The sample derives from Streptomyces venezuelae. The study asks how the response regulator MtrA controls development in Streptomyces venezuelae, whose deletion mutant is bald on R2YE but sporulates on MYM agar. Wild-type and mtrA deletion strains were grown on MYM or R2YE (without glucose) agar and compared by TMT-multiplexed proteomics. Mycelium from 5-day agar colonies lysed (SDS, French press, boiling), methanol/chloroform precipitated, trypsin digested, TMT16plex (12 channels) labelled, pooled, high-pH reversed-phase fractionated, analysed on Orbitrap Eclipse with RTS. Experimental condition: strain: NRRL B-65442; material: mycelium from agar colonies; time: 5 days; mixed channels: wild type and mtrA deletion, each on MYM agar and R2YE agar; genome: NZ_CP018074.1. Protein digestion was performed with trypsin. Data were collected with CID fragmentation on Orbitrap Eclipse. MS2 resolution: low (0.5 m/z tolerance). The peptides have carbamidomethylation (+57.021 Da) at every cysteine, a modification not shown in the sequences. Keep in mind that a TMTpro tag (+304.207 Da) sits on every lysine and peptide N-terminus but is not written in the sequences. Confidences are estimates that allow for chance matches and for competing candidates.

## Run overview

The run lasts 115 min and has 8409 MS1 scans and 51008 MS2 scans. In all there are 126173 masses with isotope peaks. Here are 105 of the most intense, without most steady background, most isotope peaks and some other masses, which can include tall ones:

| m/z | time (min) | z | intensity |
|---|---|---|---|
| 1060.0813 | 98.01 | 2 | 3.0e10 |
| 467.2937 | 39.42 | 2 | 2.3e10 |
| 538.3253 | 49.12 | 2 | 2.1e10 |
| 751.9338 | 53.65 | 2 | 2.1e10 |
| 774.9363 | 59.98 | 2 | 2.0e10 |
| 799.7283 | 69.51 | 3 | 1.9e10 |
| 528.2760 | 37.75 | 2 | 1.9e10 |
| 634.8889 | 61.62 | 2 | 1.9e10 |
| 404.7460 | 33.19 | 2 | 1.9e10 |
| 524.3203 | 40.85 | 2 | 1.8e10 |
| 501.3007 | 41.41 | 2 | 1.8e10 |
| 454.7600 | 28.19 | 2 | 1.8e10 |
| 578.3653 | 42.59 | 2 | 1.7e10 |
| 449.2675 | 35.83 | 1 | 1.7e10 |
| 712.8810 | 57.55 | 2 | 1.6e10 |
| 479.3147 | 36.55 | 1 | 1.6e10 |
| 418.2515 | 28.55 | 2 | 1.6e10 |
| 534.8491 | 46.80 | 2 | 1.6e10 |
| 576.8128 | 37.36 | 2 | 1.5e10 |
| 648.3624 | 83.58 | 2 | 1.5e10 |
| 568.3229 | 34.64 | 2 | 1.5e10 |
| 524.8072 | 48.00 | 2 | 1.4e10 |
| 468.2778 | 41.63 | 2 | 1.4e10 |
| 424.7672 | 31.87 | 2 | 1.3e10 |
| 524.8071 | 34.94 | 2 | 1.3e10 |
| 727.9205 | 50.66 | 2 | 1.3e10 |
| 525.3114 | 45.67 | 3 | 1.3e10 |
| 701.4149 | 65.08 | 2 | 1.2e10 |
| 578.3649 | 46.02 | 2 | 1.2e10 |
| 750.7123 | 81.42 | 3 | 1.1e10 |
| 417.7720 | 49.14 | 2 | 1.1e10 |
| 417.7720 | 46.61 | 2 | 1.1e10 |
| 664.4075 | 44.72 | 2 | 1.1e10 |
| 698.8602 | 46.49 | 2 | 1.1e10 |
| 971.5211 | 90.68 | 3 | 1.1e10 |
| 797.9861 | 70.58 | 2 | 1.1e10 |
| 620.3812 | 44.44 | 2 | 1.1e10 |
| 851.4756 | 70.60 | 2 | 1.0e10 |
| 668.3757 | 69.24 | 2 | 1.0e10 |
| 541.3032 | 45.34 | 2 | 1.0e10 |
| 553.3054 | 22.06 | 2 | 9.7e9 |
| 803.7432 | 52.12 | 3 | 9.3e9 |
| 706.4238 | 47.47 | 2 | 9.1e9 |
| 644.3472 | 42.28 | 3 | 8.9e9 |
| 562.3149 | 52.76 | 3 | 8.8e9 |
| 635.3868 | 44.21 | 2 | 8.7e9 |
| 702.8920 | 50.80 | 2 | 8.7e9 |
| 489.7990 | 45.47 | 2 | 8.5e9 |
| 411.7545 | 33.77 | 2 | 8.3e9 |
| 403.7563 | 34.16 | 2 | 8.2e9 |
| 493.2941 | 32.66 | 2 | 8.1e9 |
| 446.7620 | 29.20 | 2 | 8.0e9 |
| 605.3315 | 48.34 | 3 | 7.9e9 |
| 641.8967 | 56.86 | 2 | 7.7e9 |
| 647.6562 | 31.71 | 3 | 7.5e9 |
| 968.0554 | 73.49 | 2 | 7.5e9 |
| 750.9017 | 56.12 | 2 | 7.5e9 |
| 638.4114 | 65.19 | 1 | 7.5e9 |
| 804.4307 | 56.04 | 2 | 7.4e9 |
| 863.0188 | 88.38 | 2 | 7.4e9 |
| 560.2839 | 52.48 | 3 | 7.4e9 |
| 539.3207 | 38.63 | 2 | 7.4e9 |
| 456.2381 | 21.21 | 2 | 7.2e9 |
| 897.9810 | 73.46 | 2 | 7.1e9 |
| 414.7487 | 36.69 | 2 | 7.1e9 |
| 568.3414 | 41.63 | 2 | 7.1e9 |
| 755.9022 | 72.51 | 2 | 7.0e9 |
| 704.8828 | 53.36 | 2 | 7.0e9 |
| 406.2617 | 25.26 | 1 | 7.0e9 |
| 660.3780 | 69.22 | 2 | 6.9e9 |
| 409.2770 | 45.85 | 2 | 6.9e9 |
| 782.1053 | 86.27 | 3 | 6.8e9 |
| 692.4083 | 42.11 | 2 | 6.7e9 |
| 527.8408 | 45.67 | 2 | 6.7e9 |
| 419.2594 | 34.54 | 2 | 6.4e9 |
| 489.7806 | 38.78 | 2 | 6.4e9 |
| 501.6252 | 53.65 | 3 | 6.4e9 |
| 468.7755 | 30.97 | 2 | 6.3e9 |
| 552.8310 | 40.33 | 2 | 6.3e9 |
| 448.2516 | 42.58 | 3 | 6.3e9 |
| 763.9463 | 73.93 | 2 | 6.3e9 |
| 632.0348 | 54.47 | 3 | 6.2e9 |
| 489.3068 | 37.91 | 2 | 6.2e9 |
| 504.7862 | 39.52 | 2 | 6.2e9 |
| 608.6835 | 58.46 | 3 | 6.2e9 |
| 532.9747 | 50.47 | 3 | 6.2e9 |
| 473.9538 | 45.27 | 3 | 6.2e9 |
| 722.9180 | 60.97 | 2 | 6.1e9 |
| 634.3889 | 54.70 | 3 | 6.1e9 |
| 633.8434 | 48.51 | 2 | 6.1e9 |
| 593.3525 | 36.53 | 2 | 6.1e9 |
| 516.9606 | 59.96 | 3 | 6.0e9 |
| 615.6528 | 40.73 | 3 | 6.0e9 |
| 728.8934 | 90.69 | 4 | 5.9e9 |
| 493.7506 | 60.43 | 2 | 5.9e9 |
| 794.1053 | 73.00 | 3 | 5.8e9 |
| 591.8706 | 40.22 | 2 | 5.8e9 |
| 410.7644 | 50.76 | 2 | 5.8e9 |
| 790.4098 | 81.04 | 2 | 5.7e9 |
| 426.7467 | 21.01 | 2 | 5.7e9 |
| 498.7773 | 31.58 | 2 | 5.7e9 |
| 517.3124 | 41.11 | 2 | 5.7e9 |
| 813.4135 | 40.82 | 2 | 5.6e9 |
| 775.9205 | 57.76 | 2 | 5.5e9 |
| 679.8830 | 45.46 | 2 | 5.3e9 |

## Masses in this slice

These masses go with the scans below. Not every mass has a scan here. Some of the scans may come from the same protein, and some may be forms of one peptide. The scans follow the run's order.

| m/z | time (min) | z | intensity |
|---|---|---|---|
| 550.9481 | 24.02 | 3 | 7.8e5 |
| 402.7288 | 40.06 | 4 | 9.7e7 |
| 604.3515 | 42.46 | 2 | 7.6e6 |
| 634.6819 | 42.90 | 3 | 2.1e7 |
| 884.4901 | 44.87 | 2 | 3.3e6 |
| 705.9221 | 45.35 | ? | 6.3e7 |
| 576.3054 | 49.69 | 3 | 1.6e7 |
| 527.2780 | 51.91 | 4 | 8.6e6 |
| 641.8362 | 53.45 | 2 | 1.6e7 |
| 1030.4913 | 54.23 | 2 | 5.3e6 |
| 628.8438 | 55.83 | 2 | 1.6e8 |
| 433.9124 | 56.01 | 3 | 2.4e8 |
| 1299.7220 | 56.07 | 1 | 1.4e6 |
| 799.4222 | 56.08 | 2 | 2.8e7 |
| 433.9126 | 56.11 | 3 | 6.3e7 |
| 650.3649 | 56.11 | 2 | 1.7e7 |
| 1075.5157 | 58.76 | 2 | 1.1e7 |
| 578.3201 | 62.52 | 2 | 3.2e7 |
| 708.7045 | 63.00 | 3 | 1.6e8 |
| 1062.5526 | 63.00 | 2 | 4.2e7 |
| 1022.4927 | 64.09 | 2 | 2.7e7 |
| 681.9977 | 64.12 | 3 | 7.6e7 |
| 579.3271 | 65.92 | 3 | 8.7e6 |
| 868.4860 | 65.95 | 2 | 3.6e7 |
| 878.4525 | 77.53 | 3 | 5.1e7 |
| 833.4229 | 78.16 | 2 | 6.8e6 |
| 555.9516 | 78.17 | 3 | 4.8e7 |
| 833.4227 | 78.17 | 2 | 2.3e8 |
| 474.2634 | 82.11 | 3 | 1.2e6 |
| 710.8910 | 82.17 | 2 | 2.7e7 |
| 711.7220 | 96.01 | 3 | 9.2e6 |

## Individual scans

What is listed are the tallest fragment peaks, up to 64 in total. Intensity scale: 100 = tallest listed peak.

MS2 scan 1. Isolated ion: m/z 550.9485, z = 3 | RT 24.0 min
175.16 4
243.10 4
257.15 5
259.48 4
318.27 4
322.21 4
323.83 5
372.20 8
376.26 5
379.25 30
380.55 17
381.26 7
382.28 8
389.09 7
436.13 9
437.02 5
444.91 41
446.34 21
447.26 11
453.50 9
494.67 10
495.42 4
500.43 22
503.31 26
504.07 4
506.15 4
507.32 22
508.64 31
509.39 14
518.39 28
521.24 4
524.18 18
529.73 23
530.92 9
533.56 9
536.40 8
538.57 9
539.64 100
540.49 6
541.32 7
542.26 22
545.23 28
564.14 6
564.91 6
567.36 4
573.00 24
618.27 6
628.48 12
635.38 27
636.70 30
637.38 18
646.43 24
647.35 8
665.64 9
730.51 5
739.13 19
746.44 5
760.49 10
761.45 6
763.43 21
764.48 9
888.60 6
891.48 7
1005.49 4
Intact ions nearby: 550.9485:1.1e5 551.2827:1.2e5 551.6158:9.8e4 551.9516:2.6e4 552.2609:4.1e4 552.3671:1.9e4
Candidates, best first:
1. AAAQNQQQQGM[Oxidation]R | very high
Fragment annotation:
175.16  y1
318.27  y5++
322.21  y2
376.26  b1
379.25  y3
382.28  y6++
444.91  b6++
446.34  y7++
503.31  y8++
507.32  y4
508.64  b7++
518.39  b3
545.23  parent-H2O+++
567.36  y9++
573.00  b8++
628.48  b4-H2O
635.38  y5
636.70  b9++
646.43  b4
647.35  b4 isotope
665.64  b10++
739.13  b11++
760.49  b5
761.45  b5 isotope
763.43  y6
764.48  y6 isotope
888.60  b6
891.48  y7
1005.49  y8

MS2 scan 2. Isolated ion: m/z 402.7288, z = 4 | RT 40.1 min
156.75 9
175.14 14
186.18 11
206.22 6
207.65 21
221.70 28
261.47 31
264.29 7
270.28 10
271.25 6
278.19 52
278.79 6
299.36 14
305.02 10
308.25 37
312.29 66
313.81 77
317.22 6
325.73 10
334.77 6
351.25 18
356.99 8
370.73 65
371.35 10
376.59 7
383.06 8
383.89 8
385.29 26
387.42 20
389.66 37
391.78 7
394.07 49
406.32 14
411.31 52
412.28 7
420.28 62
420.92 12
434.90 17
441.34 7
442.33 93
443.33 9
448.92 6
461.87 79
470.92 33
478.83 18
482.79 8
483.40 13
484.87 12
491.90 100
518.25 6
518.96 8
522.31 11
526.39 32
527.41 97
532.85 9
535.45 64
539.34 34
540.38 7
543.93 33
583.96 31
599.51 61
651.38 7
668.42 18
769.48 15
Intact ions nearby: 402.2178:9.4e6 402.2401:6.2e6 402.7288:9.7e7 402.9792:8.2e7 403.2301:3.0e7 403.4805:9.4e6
Candidates, best first:
1. HLANVTEQVHR | very high
Fragment annotation:
156.75  y2++
175.14  y1
206.22  y3++
221.70  b1++
270.28  y4++
278.19  b2++
312.29  y2
313.81  b3++
334.77  y5++
370.73  b4++
385.29  y6++
389.66  y10+++
411.31  y3
412.28  y3 isotope
420.28  b5++
434.90  y7++
442.33  b1
443.33  b1 isotope
470.92  b6++
478.83  b10+++
482.79  y8-H2O++
491.90  y8++
522.31  y4-NH3
527.41  y9++ or a2
535.45  b7++
539.34  y4
540.38  y4 isotope
583.96  y10++
599.51  b8++
651.38  y5-NH3
668.42  y5
769.48  y6

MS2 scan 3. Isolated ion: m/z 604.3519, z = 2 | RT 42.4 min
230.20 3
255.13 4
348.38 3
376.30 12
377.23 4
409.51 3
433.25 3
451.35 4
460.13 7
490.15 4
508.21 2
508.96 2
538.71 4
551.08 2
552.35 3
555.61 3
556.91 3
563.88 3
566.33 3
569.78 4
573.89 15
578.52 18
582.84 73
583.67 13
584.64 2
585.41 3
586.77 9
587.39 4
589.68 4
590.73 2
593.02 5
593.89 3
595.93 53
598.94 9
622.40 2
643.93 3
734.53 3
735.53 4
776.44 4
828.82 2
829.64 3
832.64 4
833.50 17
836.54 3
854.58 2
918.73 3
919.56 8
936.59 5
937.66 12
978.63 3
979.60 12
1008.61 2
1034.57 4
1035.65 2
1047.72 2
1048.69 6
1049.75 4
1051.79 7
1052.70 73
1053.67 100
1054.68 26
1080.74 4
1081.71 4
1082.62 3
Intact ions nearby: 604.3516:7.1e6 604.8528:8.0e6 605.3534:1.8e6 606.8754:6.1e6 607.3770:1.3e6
Candidates, best first: none found

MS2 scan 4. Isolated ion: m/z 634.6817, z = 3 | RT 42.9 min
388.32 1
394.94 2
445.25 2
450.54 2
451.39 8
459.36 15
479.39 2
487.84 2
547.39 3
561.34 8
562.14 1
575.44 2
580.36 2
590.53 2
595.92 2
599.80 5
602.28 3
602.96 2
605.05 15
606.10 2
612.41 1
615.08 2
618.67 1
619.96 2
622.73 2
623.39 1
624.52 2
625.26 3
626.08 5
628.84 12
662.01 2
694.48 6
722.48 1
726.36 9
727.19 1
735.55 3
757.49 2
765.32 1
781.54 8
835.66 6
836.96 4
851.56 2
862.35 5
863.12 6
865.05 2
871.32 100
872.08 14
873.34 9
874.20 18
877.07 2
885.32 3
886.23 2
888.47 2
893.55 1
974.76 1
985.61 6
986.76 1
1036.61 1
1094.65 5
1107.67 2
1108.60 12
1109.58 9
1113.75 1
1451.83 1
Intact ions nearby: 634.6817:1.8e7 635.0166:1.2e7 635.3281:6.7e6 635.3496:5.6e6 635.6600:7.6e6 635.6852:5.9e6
Candidates, best first:
1. RNVNEGFSGGEK | very high
Fragment annotation:
451.39  y1
459.36  b5++
547.39  a2
561.34  b7++
575.44  b2
580.36  y2
605.05  b8++
628.84  parent-H2O+++
694.48  y4
726.36  b11++
781.54  y5
985.61  y7
986.76  y7 isotope

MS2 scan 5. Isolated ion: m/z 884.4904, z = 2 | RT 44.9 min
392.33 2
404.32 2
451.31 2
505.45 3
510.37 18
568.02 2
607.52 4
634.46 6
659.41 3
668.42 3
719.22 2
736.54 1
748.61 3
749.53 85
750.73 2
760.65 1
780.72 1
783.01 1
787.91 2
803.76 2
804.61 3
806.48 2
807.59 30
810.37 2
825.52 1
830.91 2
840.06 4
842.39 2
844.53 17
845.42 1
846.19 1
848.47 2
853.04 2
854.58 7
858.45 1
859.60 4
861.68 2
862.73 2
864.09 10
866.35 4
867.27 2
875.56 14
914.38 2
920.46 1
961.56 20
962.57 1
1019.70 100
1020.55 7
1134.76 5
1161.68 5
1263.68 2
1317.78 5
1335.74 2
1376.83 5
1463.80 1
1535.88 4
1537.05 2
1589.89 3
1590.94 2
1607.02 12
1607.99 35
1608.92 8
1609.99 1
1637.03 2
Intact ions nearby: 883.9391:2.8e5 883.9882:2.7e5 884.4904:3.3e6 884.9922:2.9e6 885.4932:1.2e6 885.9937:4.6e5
Candidates, best first:
1. SLEDPDAERK | very high
Fragment annotation:
451.31  y1
505.45  b2
510.37  y6++
607.52  y2
634.46  b3
659.41  b9++
736.54  y3
749.53  b4
750.73  b4 isotope
807.59  y4
875.56  parent-H2O++
961.56  b6
962.57  b6 isotope
1019.70  y6
1020.55  y6 isotope
1134.76  y7
1161.68  b8
1317.78  b9
1376.83  y9

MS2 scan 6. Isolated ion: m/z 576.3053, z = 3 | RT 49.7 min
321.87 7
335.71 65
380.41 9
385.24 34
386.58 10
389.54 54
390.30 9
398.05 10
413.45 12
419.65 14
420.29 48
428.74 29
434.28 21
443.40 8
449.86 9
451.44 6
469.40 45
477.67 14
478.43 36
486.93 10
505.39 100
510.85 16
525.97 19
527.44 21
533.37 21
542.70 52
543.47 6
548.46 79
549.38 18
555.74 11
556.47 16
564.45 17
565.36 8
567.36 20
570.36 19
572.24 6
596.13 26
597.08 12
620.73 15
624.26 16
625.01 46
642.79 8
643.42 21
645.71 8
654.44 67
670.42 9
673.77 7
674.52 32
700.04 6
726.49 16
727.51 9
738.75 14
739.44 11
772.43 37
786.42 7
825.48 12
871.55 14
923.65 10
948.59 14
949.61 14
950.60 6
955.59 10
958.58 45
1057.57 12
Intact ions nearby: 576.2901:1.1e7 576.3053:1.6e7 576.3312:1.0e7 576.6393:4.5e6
Candidates, best first:
1. DLHVSVEAENGPR | very high
Fragment annotation:
335.71  b3++
385.24  b4++
420.29  b1
443.40  y4
469.40  b6-H2O++
478.43  b6++
505.39  a2
533.37  b2
542.70  b7++
572.24  y5
643.42  y6
654.44  y12++
670.42  b3
700.04  b10++
772.43  y7
871.55  y8
955.59  b6
958.58  y9
1057.57  y10

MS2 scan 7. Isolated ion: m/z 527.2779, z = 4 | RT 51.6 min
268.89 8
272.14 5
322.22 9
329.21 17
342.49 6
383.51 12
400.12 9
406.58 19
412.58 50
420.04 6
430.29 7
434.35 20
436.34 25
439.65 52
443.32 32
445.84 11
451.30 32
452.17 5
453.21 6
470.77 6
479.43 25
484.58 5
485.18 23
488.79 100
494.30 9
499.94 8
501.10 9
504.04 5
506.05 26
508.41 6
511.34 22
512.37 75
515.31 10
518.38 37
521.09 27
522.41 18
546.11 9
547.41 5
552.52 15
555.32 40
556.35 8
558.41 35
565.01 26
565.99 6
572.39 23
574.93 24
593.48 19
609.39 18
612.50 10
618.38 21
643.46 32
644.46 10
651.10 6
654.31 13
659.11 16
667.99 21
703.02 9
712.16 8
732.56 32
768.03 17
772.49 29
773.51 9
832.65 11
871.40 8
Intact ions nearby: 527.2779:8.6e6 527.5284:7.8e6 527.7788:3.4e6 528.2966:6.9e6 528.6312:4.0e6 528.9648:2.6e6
Relative to scan 6, this peptide measures about 379.19 Da heavier. Shared peaks include scan 6's y4, y5, y6, y7 and y8. Moved by the same mass, divided by the ion's charge: that scan's b4++ to 574.93 (b7++ here), b6++ to 667.99 (b9++ here), b7++ to 732.56 (b10++ here).
Candidates, best first:
1. EIHDLHVSVEAENGPR | very high
Fragment annotation:
272.14  y2
322.22  y6++
329.21  y3
434.35  b1
436.34  y8++
443.32  y4
470.77  y9-H2O++
488.79  b10+++
512.37  b11+++
547.41  b2
555.32  y5-NH3 or b12+++
558.41  y15+++
572.39  y5
574.93  b7++
609.39  b8-H2O++
618.38  b8++
643.46  y6
644.46  y6 isotope
659.11  b9-H2O++
667.99  b9++
712.16  y13++
732.56  b10++
768.03  b11++
772.49  y7
773.51  y7 isotope
832.65  b12++
871.40  y8

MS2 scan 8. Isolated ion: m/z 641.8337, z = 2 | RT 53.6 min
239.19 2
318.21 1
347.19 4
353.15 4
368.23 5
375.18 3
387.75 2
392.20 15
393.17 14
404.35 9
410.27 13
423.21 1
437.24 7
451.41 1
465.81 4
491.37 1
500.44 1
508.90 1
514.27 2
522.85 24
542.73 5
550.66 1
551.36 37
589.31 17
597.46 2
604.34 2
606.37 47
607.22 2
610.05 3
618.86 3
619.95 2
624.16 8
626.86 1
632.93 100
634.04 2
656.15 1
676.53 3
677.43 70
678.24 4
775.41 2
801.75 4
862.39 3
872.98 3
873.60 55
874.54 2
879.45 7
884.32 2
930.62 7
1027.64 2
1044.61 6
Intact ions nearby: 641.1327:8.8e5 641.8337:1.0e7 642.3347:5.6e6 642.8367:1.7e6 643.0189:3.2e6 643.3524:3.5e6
Candidates, best first:
1. VSGEPVGNGY | very high
Fragment annotation:
239.19  y2
353.15  y3
392.20  y4-H2O
404.35  b1
410.27  y4
589.31  y6-NH3
606.37  y6
607.22  y6 isotope
632.93  parent-H2O++
677.43  b4
678.24  b4 isotope
862.39  y9-NH3
873.60  b6
874.54  b6 isotope
879.45  y9
930.62  b7
1027.64  b8-NH3
1044.61  b8

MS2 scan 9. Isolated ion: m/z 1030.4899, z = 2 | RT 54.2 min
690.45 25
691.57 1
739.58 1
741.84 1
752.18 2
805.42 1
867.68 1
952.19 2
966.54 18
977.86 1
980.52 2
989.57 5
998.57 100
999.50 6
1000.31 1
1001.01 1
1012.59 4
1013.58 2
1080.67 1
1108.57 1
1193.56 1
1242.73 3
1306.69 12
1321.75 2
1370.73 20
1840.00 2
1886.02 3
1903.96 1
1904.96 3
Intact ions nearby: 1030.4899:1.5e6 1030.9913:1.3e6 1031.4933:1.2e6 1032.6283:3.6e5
Candidates, best first:
1. SAM[Oxidation]EQLQM[Oxidation]DPAFAER | very high
Fragment annotation:
690.45  y6
691.57  y6 isotope
980.52  b6
1370.73  b9
1886.02  b14

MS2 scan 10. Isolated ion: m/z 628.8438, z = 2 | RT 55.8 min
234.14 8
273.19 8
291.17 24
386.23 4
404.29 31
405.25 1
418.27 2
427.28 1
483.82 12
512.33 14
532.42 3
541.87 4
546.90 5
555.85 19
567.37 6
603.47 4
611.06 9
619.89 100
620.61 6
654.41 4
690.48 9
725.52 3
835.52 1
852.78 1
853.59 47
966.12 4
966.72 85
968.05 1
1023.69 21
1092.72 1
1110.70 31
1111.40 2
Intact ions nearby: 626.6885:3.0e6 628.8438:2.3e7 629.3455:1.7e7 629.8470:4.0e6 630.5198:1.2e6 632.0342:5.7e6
Candidates, best first: no confident match

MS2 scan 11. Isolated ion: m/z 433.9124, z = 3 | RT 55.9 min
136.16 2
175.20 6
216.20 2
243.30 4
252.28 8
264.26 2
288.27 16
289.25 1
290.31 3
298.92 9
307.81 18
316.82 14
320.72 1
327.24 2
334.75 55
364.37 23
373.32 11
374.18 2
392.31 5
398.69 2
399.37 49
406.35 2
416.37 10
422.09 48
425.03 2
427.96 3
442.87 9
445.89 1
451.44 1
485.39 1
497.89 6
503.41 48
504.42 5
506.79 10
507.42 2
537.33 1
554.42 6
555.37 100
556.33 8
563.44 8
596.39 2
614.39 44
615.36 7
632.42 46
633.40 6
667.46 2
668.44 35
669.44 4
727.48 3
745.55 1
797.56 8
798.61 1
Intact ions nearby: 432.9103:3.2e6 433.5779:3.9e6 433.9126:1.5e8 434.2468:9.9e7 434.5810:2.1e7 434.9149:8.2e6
Candidates, best first:
1. SYLESQLR | very high
Fragment annotation:
175.20  y1
243.30  y4-H2O++
252.28  y4++
288.27  y2
307.81  y5-H2O++
316.82  y5++
334.75  b3++
364.37  a1
373.32  y6++
392.31  b1
399.37  b4++
416.37  y3
427.96  parent-H2O+++
442.87  b5++
497.89  b6-H2O++
503.41  y4
504.42  y4 isotope
506.79  b6++
554.42  b7-H2O++
555.37  b2
556.33  b2 isotope
563.44  b7++
632.42  y5
633.40  y5 isotope
668.44  b3
669.44  b3 isotope
727.48  y6-H2O
797.56  b4
798.61  b4 isotope

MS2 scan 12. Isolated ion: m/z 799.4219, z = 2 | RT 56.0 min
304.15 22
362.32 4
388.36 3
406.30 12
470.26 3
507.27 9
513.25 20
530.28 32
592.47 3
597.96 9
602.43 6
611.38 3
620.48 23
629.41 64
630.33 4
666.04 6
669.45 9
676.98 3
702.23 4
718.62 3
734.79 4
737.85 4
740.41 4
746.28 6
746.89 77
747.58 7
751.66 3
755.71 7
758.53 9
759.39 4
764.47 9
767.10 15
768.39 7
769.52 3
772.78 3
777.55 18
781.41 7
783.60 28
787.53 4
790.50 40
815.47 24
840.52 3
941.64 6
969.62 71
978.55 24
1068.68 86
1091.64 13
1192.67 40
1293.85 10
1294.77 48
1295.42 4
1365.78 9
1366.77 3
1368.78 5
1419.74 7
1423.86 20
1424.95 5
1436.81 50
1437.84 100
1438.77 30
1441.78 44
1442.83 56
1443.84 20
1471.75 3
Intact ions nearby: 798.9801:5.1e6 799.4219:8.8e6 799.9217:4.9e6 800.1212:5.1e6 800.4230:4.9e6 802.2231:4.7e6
Candidates, best first:
1. TTLYGEVPEER | very high
Fragment annotation:
304.15  y2
406.30  b1
507.27  b2
513.25  y4-NH3
530.28  y4
592.47  a3
602.43  b3-H2O
611.38  y5-H2O
620.48  b3
629.41  y5
630.33  y5 isotope
740.41  y6-H2O
758.53  y6
759.39  y6 isotope
783.60  b4
790.50  parent-H2O++
815.47  y7
840.52  b5
941.64  a6
969.62  b6
978.55  y8
1068.68  b7
1091.64  y9
1192.67  y10
1294.77  b9
1423.86  b10
1424.95  b10 isotope

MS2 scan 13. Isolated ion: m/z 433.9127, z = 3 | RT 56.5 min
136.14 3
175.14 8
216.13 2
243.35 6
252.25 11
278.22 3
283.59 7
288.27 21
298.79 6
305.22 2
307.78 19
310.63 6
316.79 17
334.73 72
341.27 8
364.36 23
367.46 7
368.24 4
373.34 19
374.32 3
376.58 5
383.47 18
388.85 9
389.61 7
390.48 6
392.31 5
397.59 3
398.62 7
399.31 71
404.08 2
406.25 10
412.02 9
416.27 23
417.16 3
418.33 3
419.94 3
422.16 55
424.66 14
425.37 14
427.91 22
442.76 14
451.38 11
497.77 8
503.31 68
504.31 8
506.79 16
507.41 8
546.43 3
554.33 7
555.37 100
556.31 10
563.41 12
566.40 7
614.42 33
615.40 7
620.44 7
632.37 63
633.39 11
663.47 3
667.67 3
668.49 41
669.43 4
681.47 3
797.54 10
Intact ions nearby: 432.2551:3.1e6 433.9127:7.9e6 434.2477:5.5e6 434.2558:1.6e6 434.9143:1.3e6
Same precursor as scan 11. The peaks in common include scan 11's y1, y2, y3, y4, y4++, y5, y5++ and y6++.
Candidates, best first:
1. SYLESQLR | very high
Fragment annotation:
136.14  imm(Y)
175.14  y1
252.25  y4++
288.27  y2
307.78  y5-H2O++
316.79  y5++
334.73  b3++
364.36  a1 or y6-H2O++
373.34  y6++
392.31  b1
399.31  b4++
416.27  y3
417.16  y3 isotope
427.91  parent-H2O+++
442.76  b5++
503.31  y4
504.31  y4 isotope
506.79  b6++
555.37  b2
556.31  b2 isotope
563.41  b7++
632.37  y5
633.39  y5 isotope
668.49  b3
669.43  b3 isotope
797.54  b4

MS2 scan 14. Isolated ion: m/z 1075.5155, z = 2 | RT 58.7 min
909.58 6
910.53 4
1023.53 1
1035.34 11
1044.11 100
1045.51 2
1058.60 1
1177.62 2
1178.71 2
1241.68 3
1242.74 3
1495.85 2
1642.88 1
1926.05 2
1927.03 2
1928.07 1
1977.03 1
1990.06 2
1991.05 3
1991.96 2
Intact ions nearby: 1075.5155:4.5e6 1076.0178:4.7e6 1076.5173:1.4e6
Candidates, best first:
1. GM[Oxidation]FGANNGGDTSGYGGLVR | low
Fragment annotation:
909.58  y9
910.53  y9 isotope
1241.68  b10

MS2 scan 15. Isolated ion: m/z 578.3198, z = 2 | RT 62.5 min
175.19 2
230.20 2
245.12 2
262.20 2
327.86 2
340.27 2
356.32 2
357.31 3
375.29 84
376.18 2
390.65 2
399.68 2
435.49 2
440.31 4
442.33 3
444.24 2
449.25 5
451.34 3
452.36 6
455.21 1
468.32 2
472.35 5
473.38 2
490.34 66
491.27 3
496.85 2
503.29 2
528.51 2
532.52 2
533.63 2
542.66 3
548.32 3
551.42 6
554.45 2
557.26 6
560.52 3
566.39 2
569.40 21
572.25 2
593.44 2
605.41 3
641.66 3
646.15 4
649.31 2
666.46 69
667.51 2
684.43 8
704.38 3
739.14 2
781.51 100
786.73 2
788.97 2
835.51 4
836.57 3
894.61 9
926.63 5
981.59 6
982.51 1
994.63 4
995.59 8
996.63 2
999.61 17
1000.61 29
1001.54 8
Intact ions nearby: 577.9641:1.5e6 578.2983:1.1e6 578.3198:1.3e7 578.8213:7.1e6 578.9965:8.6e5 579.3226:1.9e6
Candidates, best first:
1. FVDDLSR | very high
Fragment annotation:
175.19  y1
262.20  y2
357.31  y3-H2O
375.29  y3
376.18  y3 isotope
452.36  b1
472.35  y4-H2O
490.34  y4
491.27  y4 isotope
551.42  b2
569.40  parent-H2O++
605.41  y5
666.46  b3
667.51  b3 isotope
704.38  y6
781.51  b4
894.61  b5
981.59  b6
982.51  b6 isotope

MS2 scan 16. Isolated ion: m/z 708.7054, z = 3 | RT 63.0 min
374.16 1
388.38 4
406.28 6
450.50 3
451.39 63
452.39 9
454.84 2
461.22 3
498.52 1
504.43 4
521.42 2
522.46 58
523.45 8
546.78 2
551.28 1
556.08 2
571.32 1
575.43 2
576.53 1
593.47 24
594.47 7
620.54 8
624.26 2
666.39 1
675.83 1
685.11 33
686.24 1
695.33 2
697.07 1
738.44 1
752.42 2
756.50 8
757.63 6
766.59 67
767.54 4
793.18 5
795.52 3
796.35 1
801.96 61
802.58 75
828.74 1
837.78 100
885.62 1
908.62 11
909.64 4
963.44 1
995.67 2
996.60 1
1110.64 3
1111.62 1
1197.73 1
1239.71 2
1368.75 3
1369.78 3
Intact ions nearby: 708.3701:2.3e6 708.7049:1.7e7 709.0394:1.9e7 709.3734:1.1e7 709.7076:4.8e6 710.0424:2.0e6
Candidates, best first:
1. TPYEISDEEYAAK | very high
Fragment annotation:
406.28  b1
451.39  y1
452.39  y1 isotope
504.43  y2-H2O
522.46  y2
523.45  y2 isotope
575.43  y3-H2O
576.53  y3-H2O isotope
593.47  y3
594.47  y3 isotope
620.54  b8++
685.11  b9++
756.50  y4
766.59  b10++
793.18  b11-H2O++
795.52  b4
796.35  b4 isotope
801.96  b11++
837.78  b12++
908.62  b5
909.64  b5 isotope
1110.64  b7
1111.62  b7 isotope
1239.71  b8
1368.75  b9
1369.78  b9 isotope

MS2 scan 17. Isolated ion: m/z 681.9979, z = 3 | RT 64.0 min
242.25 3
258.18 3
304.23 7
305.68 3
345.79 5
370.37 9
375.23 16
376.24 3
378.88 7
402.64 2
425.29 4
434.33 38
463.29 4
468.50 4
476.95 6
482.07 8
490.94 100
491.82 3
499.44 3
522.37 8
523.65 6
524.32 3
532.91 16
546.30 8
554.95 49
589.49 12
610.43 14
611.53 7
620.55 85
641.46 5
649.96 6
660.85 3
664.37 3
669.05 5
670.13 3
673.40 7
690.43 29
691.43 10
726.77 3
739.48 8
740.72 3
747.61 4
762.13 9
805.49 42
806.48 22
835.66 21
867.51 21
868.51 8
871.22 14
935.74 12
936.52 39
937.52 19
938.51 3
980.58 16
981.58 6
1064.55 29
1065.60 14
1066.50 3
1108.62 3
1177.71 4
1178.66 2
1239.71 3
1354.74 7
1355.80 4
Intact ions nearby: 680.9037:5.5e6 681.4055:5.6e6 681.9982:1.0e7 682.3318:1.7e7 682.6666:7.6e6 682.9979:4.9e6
Compared with scan 9, this peptide measures about 15.99 Da lighter. The peaks in common include that scan's b6 and y6. Moved by the same mass: that scan's b9 to 1354.74.
Candidates, best first:
1. SAM[Oxidation]EQLQMDPAFAER | very high
Fragment annotation:
304.23  y2
345.79  y6++
370.37  b4++
375.23  y3
376.24  y3 isotope
434.33  b5++
463.29  b2
490.94  b6++
522.37  y4
532.91  y9++
554.95  b7++
589.49  y10++
610.43  b3
620.55  b8++
669.05  b9-H2O++
673.40  y6-NH3
690.43  y6
691.43  y6 isotope
739.48  b4
762.13  b11++
805.49  y7
806.48  y7 isotope
835.66  b12++
867.51  b5
868.51  b5 isotope
871.22  b13++
935.74  b14++
936.52  y8
937.52  y8 isotope
980.58  b6
981.58  b6 isotope
1064.55  y9
1065.60  y9 isotope
1108.62  b7
1177.71  y10
1178.66  y10 isotope
1239.71  b8
1354.74  b9
1355.80  b9 isotope

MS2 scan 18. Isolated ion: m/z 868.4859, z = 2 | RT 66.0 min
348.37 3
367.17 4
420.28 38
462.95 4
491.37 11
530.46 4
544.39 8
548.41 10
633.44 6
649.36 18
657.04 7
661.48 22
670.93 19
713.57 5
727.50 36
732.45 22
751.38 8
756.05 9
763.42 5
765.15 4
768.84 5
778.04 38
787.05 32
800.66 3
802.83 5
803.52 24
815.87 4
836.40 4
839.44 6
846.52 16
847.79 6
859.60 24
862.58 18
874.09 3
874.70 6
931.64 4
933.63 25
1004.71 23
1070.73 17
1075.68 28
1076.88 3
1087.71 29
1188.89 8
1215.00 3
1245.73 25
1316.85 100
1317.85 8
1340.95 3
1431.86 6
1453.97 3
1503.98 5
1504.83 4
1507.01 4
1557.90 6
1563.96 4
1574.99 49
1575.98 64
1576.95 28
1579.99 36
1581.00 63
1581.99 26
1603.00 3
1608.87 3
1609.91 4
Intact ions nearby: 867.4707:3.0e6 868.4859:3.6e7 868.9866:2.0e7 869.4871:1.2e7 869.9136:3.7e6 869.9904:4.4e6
Candidates, best first:
1. DAGLAAAGRPGVITY | very high
Fragment annotation:
420.28  b1
491.37  b2
530.46  b3-H2O
544.39  b9++
548.41  b3
633.44  a4
649.36  y6
661.48  b4
670.93  b12++
727.50  b13++
732.45  b5
778.04  b14++
803.52  b6
846.52  a7
859.60  parent-H2O++
862.58  y8
874.70  b7
931.64  b8
933.63  y9
1004.71  y10
1070.73  b9-NH3
1075.68  y11
1076.88  y11 isotope
1087.71  b9
1188.89  y12
1245.73  y13
1316.85  y14
1317.85  y14 isotope
1340.95  b12
1453.97  b13

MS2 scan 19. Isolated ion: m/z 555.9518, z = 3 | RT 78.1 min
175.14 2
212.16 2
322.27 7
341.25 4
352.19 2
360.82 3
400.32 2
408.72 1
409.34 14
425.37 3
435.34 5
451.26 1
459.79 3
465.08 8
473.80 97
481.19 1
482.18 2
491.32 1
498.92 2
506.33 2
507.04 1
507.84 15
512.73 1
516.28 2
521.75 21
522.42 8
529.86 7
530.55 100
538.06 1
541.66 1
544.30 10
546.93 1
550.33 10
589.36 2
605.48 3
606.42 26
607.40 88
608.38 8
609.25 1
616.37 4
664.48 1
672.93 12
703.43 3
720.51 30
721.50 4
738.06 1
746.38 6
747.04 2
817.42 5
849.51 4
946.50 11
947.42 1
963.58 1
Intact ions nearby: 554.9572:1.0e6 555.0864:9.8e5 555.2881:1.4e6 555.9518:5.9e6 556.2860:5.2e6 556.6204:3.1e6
Candidates, best first:
1. ADDPNELGDLFR | very high
Fragment annotation:
322.27  y2
360.82  y6++
409.34  b5++
425.37  y7++
435.34  y3
473.80  b6++
530.55  b7++
550.33  y4
606.42  b3
607.40  y5
608.38  y5 isotope
616.37  b9++
672.93  b10++
703.43  b4
720.51  y6
721.50  y6 isotope
746.38  b11++
817.42  b5
849.51  y7
946.50  b6
947.42  b6 isotope
963.58  y8

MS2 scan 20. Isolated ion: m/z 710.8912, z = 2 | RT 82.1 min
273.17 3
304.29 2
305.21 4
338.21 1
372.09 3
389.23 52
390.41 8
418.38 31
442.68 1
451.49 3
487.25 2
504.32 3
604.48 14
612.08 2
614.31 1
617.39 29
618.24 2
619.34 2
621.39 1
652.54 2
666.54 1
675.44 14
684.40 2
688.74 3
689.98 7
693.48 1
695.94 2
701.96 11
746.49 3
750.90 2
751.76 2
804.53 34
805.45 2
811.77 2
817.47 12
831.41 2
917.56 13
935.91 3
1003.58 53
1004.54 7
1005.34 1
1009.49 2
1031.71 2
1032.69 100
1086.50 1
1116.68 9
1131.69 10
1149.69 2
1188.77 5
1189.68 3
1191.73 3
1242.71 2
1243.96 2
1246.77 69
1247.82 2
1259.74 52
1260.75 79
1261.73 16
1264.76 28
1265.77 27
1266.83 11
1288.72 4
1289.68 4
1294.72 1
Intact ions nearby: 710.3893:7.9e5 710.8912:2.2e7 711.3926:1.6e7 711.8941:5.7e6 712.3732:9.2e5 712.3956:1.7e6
Candidates, best first:
1. LWAELDVDR | very high
Fragment annotation:
273.17  y2-NH3
389.23  y3
418.38  b1
487.25  y4-NH3
504.32  y4
604.48  b2
617.39  y5
618.24  y5 isotope
675.44  b3
701.96  parent-H2O++
746.49  y6
804.53  b4
805.45  b4 isotope
817.47  y7
917.56  b5
1003.58  y8
1004.54  y8 isotope
1032.69  b6
1131.69  b7
1246.77  b8
1247.82  b8 isotope

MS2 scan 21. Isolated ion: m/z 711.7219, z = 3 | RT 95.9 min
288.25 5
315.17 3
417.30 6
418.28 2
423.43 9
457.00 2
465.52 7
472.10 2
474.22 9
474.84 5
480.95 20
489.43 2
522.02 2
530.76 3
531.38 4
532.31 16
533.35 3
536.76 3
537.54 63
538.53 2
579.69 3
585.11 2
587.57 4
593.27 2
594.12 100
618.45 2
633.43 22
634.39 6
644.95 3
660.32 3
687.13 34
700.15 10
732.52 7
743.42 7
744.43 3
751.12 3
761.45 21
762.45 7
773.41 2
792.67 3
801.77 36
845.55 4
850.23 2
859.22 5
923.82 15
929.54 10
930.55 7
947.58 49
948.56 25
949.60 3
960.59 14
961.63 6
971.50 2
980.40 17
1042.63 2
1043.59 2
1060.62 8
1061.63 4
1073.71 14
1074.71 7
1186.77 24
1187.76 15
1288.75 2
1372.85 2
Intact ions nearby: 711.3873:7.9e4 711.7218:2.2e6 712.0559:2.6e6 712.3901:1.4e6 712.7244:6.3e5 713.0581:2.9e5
Candidates, best first:
1. LAENIDLIWQTDELR | very high
Fragment annotation:
288.25  y2
417.30  y3
423.43  b5++
474.22  y7++
480.95  b6++
489.43  b2
530.76  y8++
532.31  y4
533.35  y4 isotope
537.54  b7++
587.57  y9++
594.12  b8++
618.45  b3
633.43  y5
634.39  y5 isotope
644.95  y10++
687.13  b9++
732.52  b4
743.42  y6-H2O
751.12  b10++
761.45  y6
762.45  y6 isotope
801.77  b11++
845.55  b5
859.22  b12++
923.82  b13++
929.54  y7-H2O
930.55  y7-H2O isotope
947.58  y7
948.56  y7 isotope
960.59  b6
961.63  b6 isotope
980.40  b14++
1042.63  y8-H2O
1060.62  y8
1061.63  y8 isotope
1073.71  b7
1074.71  b7 isotope
1186.77  b8
1187.76  b8 isotope
1288.75  y10
1372.85  b9

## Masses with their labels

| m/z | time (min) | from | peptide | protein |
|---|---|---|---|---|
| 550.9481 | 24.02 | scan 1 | AAAQNQQQQGM[Oxidation]R | Cell wall synthesis protein Wag31 (A0A5P2D7L9) |
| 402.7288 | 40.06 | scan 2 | HLANVTEQVHR | ppc |
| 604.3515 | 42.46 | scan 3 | not assigned | - |
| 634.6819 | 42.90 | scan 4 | RNVNEGFSGGEK | sufC |
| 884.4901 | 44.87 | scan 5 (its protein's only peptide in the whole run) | SLEDPDAERK | Chemotaxis protein (A0A5P2AMJ7) (rests on one peptide) |
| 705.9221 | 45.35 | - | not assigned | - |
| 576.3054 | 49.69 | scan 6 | DLHVSVEAENGPR | sufC |
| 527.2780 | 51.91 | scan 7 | EIHDLHVSVEAENGPR | sufC |
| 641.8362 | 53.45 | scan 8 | VSGEPVGNGY | histidine kinase (A0A5P2AML6) |
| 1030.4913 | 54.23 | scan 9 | SAM[Oxidation]EQLQM[Oxidation]DPAFAER | sufC |
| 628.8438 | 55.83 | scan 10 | not assigned | - |
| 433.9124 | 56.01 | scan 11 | SYLESQLR | Cell wall synthesis protein Wag31 (A0A5P2D7L9) |
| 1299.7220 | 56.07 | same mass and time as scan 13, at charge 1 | SYLESQLR | Cell wall synthesis protein Wag31 (A0A5P2D7L9) |
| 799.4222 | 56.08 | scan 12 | TTLYGEVPEER | fbiC |
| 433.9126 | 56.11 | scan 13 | SYLESQLR | Cell wall synthesis protein Wag31 (A0A5P2D7L9) |
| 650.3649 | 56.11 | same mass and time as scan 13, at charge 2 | SYLESQLR | Cell wall synthesis protein Wag31 (A0A5P2D7L9) |
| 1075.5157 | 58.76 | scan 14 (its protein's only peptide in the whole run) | GM[Oxidation]FGANNGGDTSGYGGLVR (uncertain) | nuoC, if the peptide is right (rests on one peptide) |
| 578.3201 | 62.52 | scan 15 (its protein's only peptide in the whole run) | FVDDLSR | Tat pathway signal sequence domain protein (A0A5P2BDQ2) (rests on one peptide) |
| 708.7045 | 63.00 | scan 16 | TPYEISDEEYAAK | Metallophosphoesterase (A0A5P2B2W8) |
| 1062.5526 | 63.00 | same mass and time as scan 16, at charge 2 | TPYEISDEEYAAK | Metallophosphoesterase (A0A5P2B2W8) |
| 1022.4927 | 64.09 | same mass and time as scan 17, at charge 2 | SAM[Oxidation]EQLQMDPAFAER | sufC |
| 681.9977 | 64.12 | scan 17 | SAM[Oxidation]EQLQMDPAFAER | sufC |
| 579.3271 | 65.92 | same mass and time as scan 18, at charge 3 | DAGLAAAGRPGVITY | fbiC |
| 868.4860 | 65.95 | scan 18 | DAGLAAAGRPGVITY | fbiC |
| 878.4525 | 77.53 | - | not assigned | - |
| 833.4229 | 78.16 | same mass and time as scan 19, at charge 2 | ADDPNELGDLFR | histidine kinase (A0A5P2AML6) |
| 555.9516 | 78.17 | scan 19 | ADDPNELGDLFR | histidine kinase (A0A5P2AML6) |
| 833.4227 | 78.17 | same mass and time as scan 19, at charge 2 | ADDPNELGDLFR | histidine kinase (A0A5P2AML6) |
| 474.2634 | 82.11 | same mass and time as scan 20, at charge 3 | LWAELDVDR | Metallophosphoesterase (A0A5P2B2W8) |
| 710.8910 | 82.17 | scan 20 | LWAELDVDR | Metallophosphoesterase (A0A5P2B2W8) |
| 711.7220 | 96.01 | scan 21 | LAENIDLIWQTDELR | ppc |

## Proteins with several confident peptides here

- Scans 1, 11 and 13: 2 peptides of Cell wall synthesis protein Wag31 (DEJ50_24750, A0A5P2D7L9). These scans cover residues 58-69 and 290-297 of its 396 residues.
- Scans 2 and 21: 2 peptides of Phosphoenolpyruvate carboxylase (ppc, A0A5P2AW46). These scans cover residues 79-89 and 171-185 of its 909 residues.
- Scans 4, 6, 7, 9 and 17: 4 peptides of Fe-S cluster assembly ATPase SufC (sufC, A0A5P2AYN2). These scans cover residues 5-20 and 128-153 of its 254 residues.
- Scans 8 and 19: 2 peptides of histidine kinase (DEJ46_02430, A0A5P2AML6). These scans cover residues 498-509 and 600-609 of its 1034 residues.
- Scans 12 and 18: 2 peptides of FO synthase (fbiC, A0A5P2CSX0). These scans cover residues 59-73 and 840-850 of its 869 residues.
- Scans 16 and 20: 2 peptides of Metallophosphoesterase (DEJ46_29190, A0A5P2B2W8). These scans cover residues 77-85 and 157-169 of its 255 residues.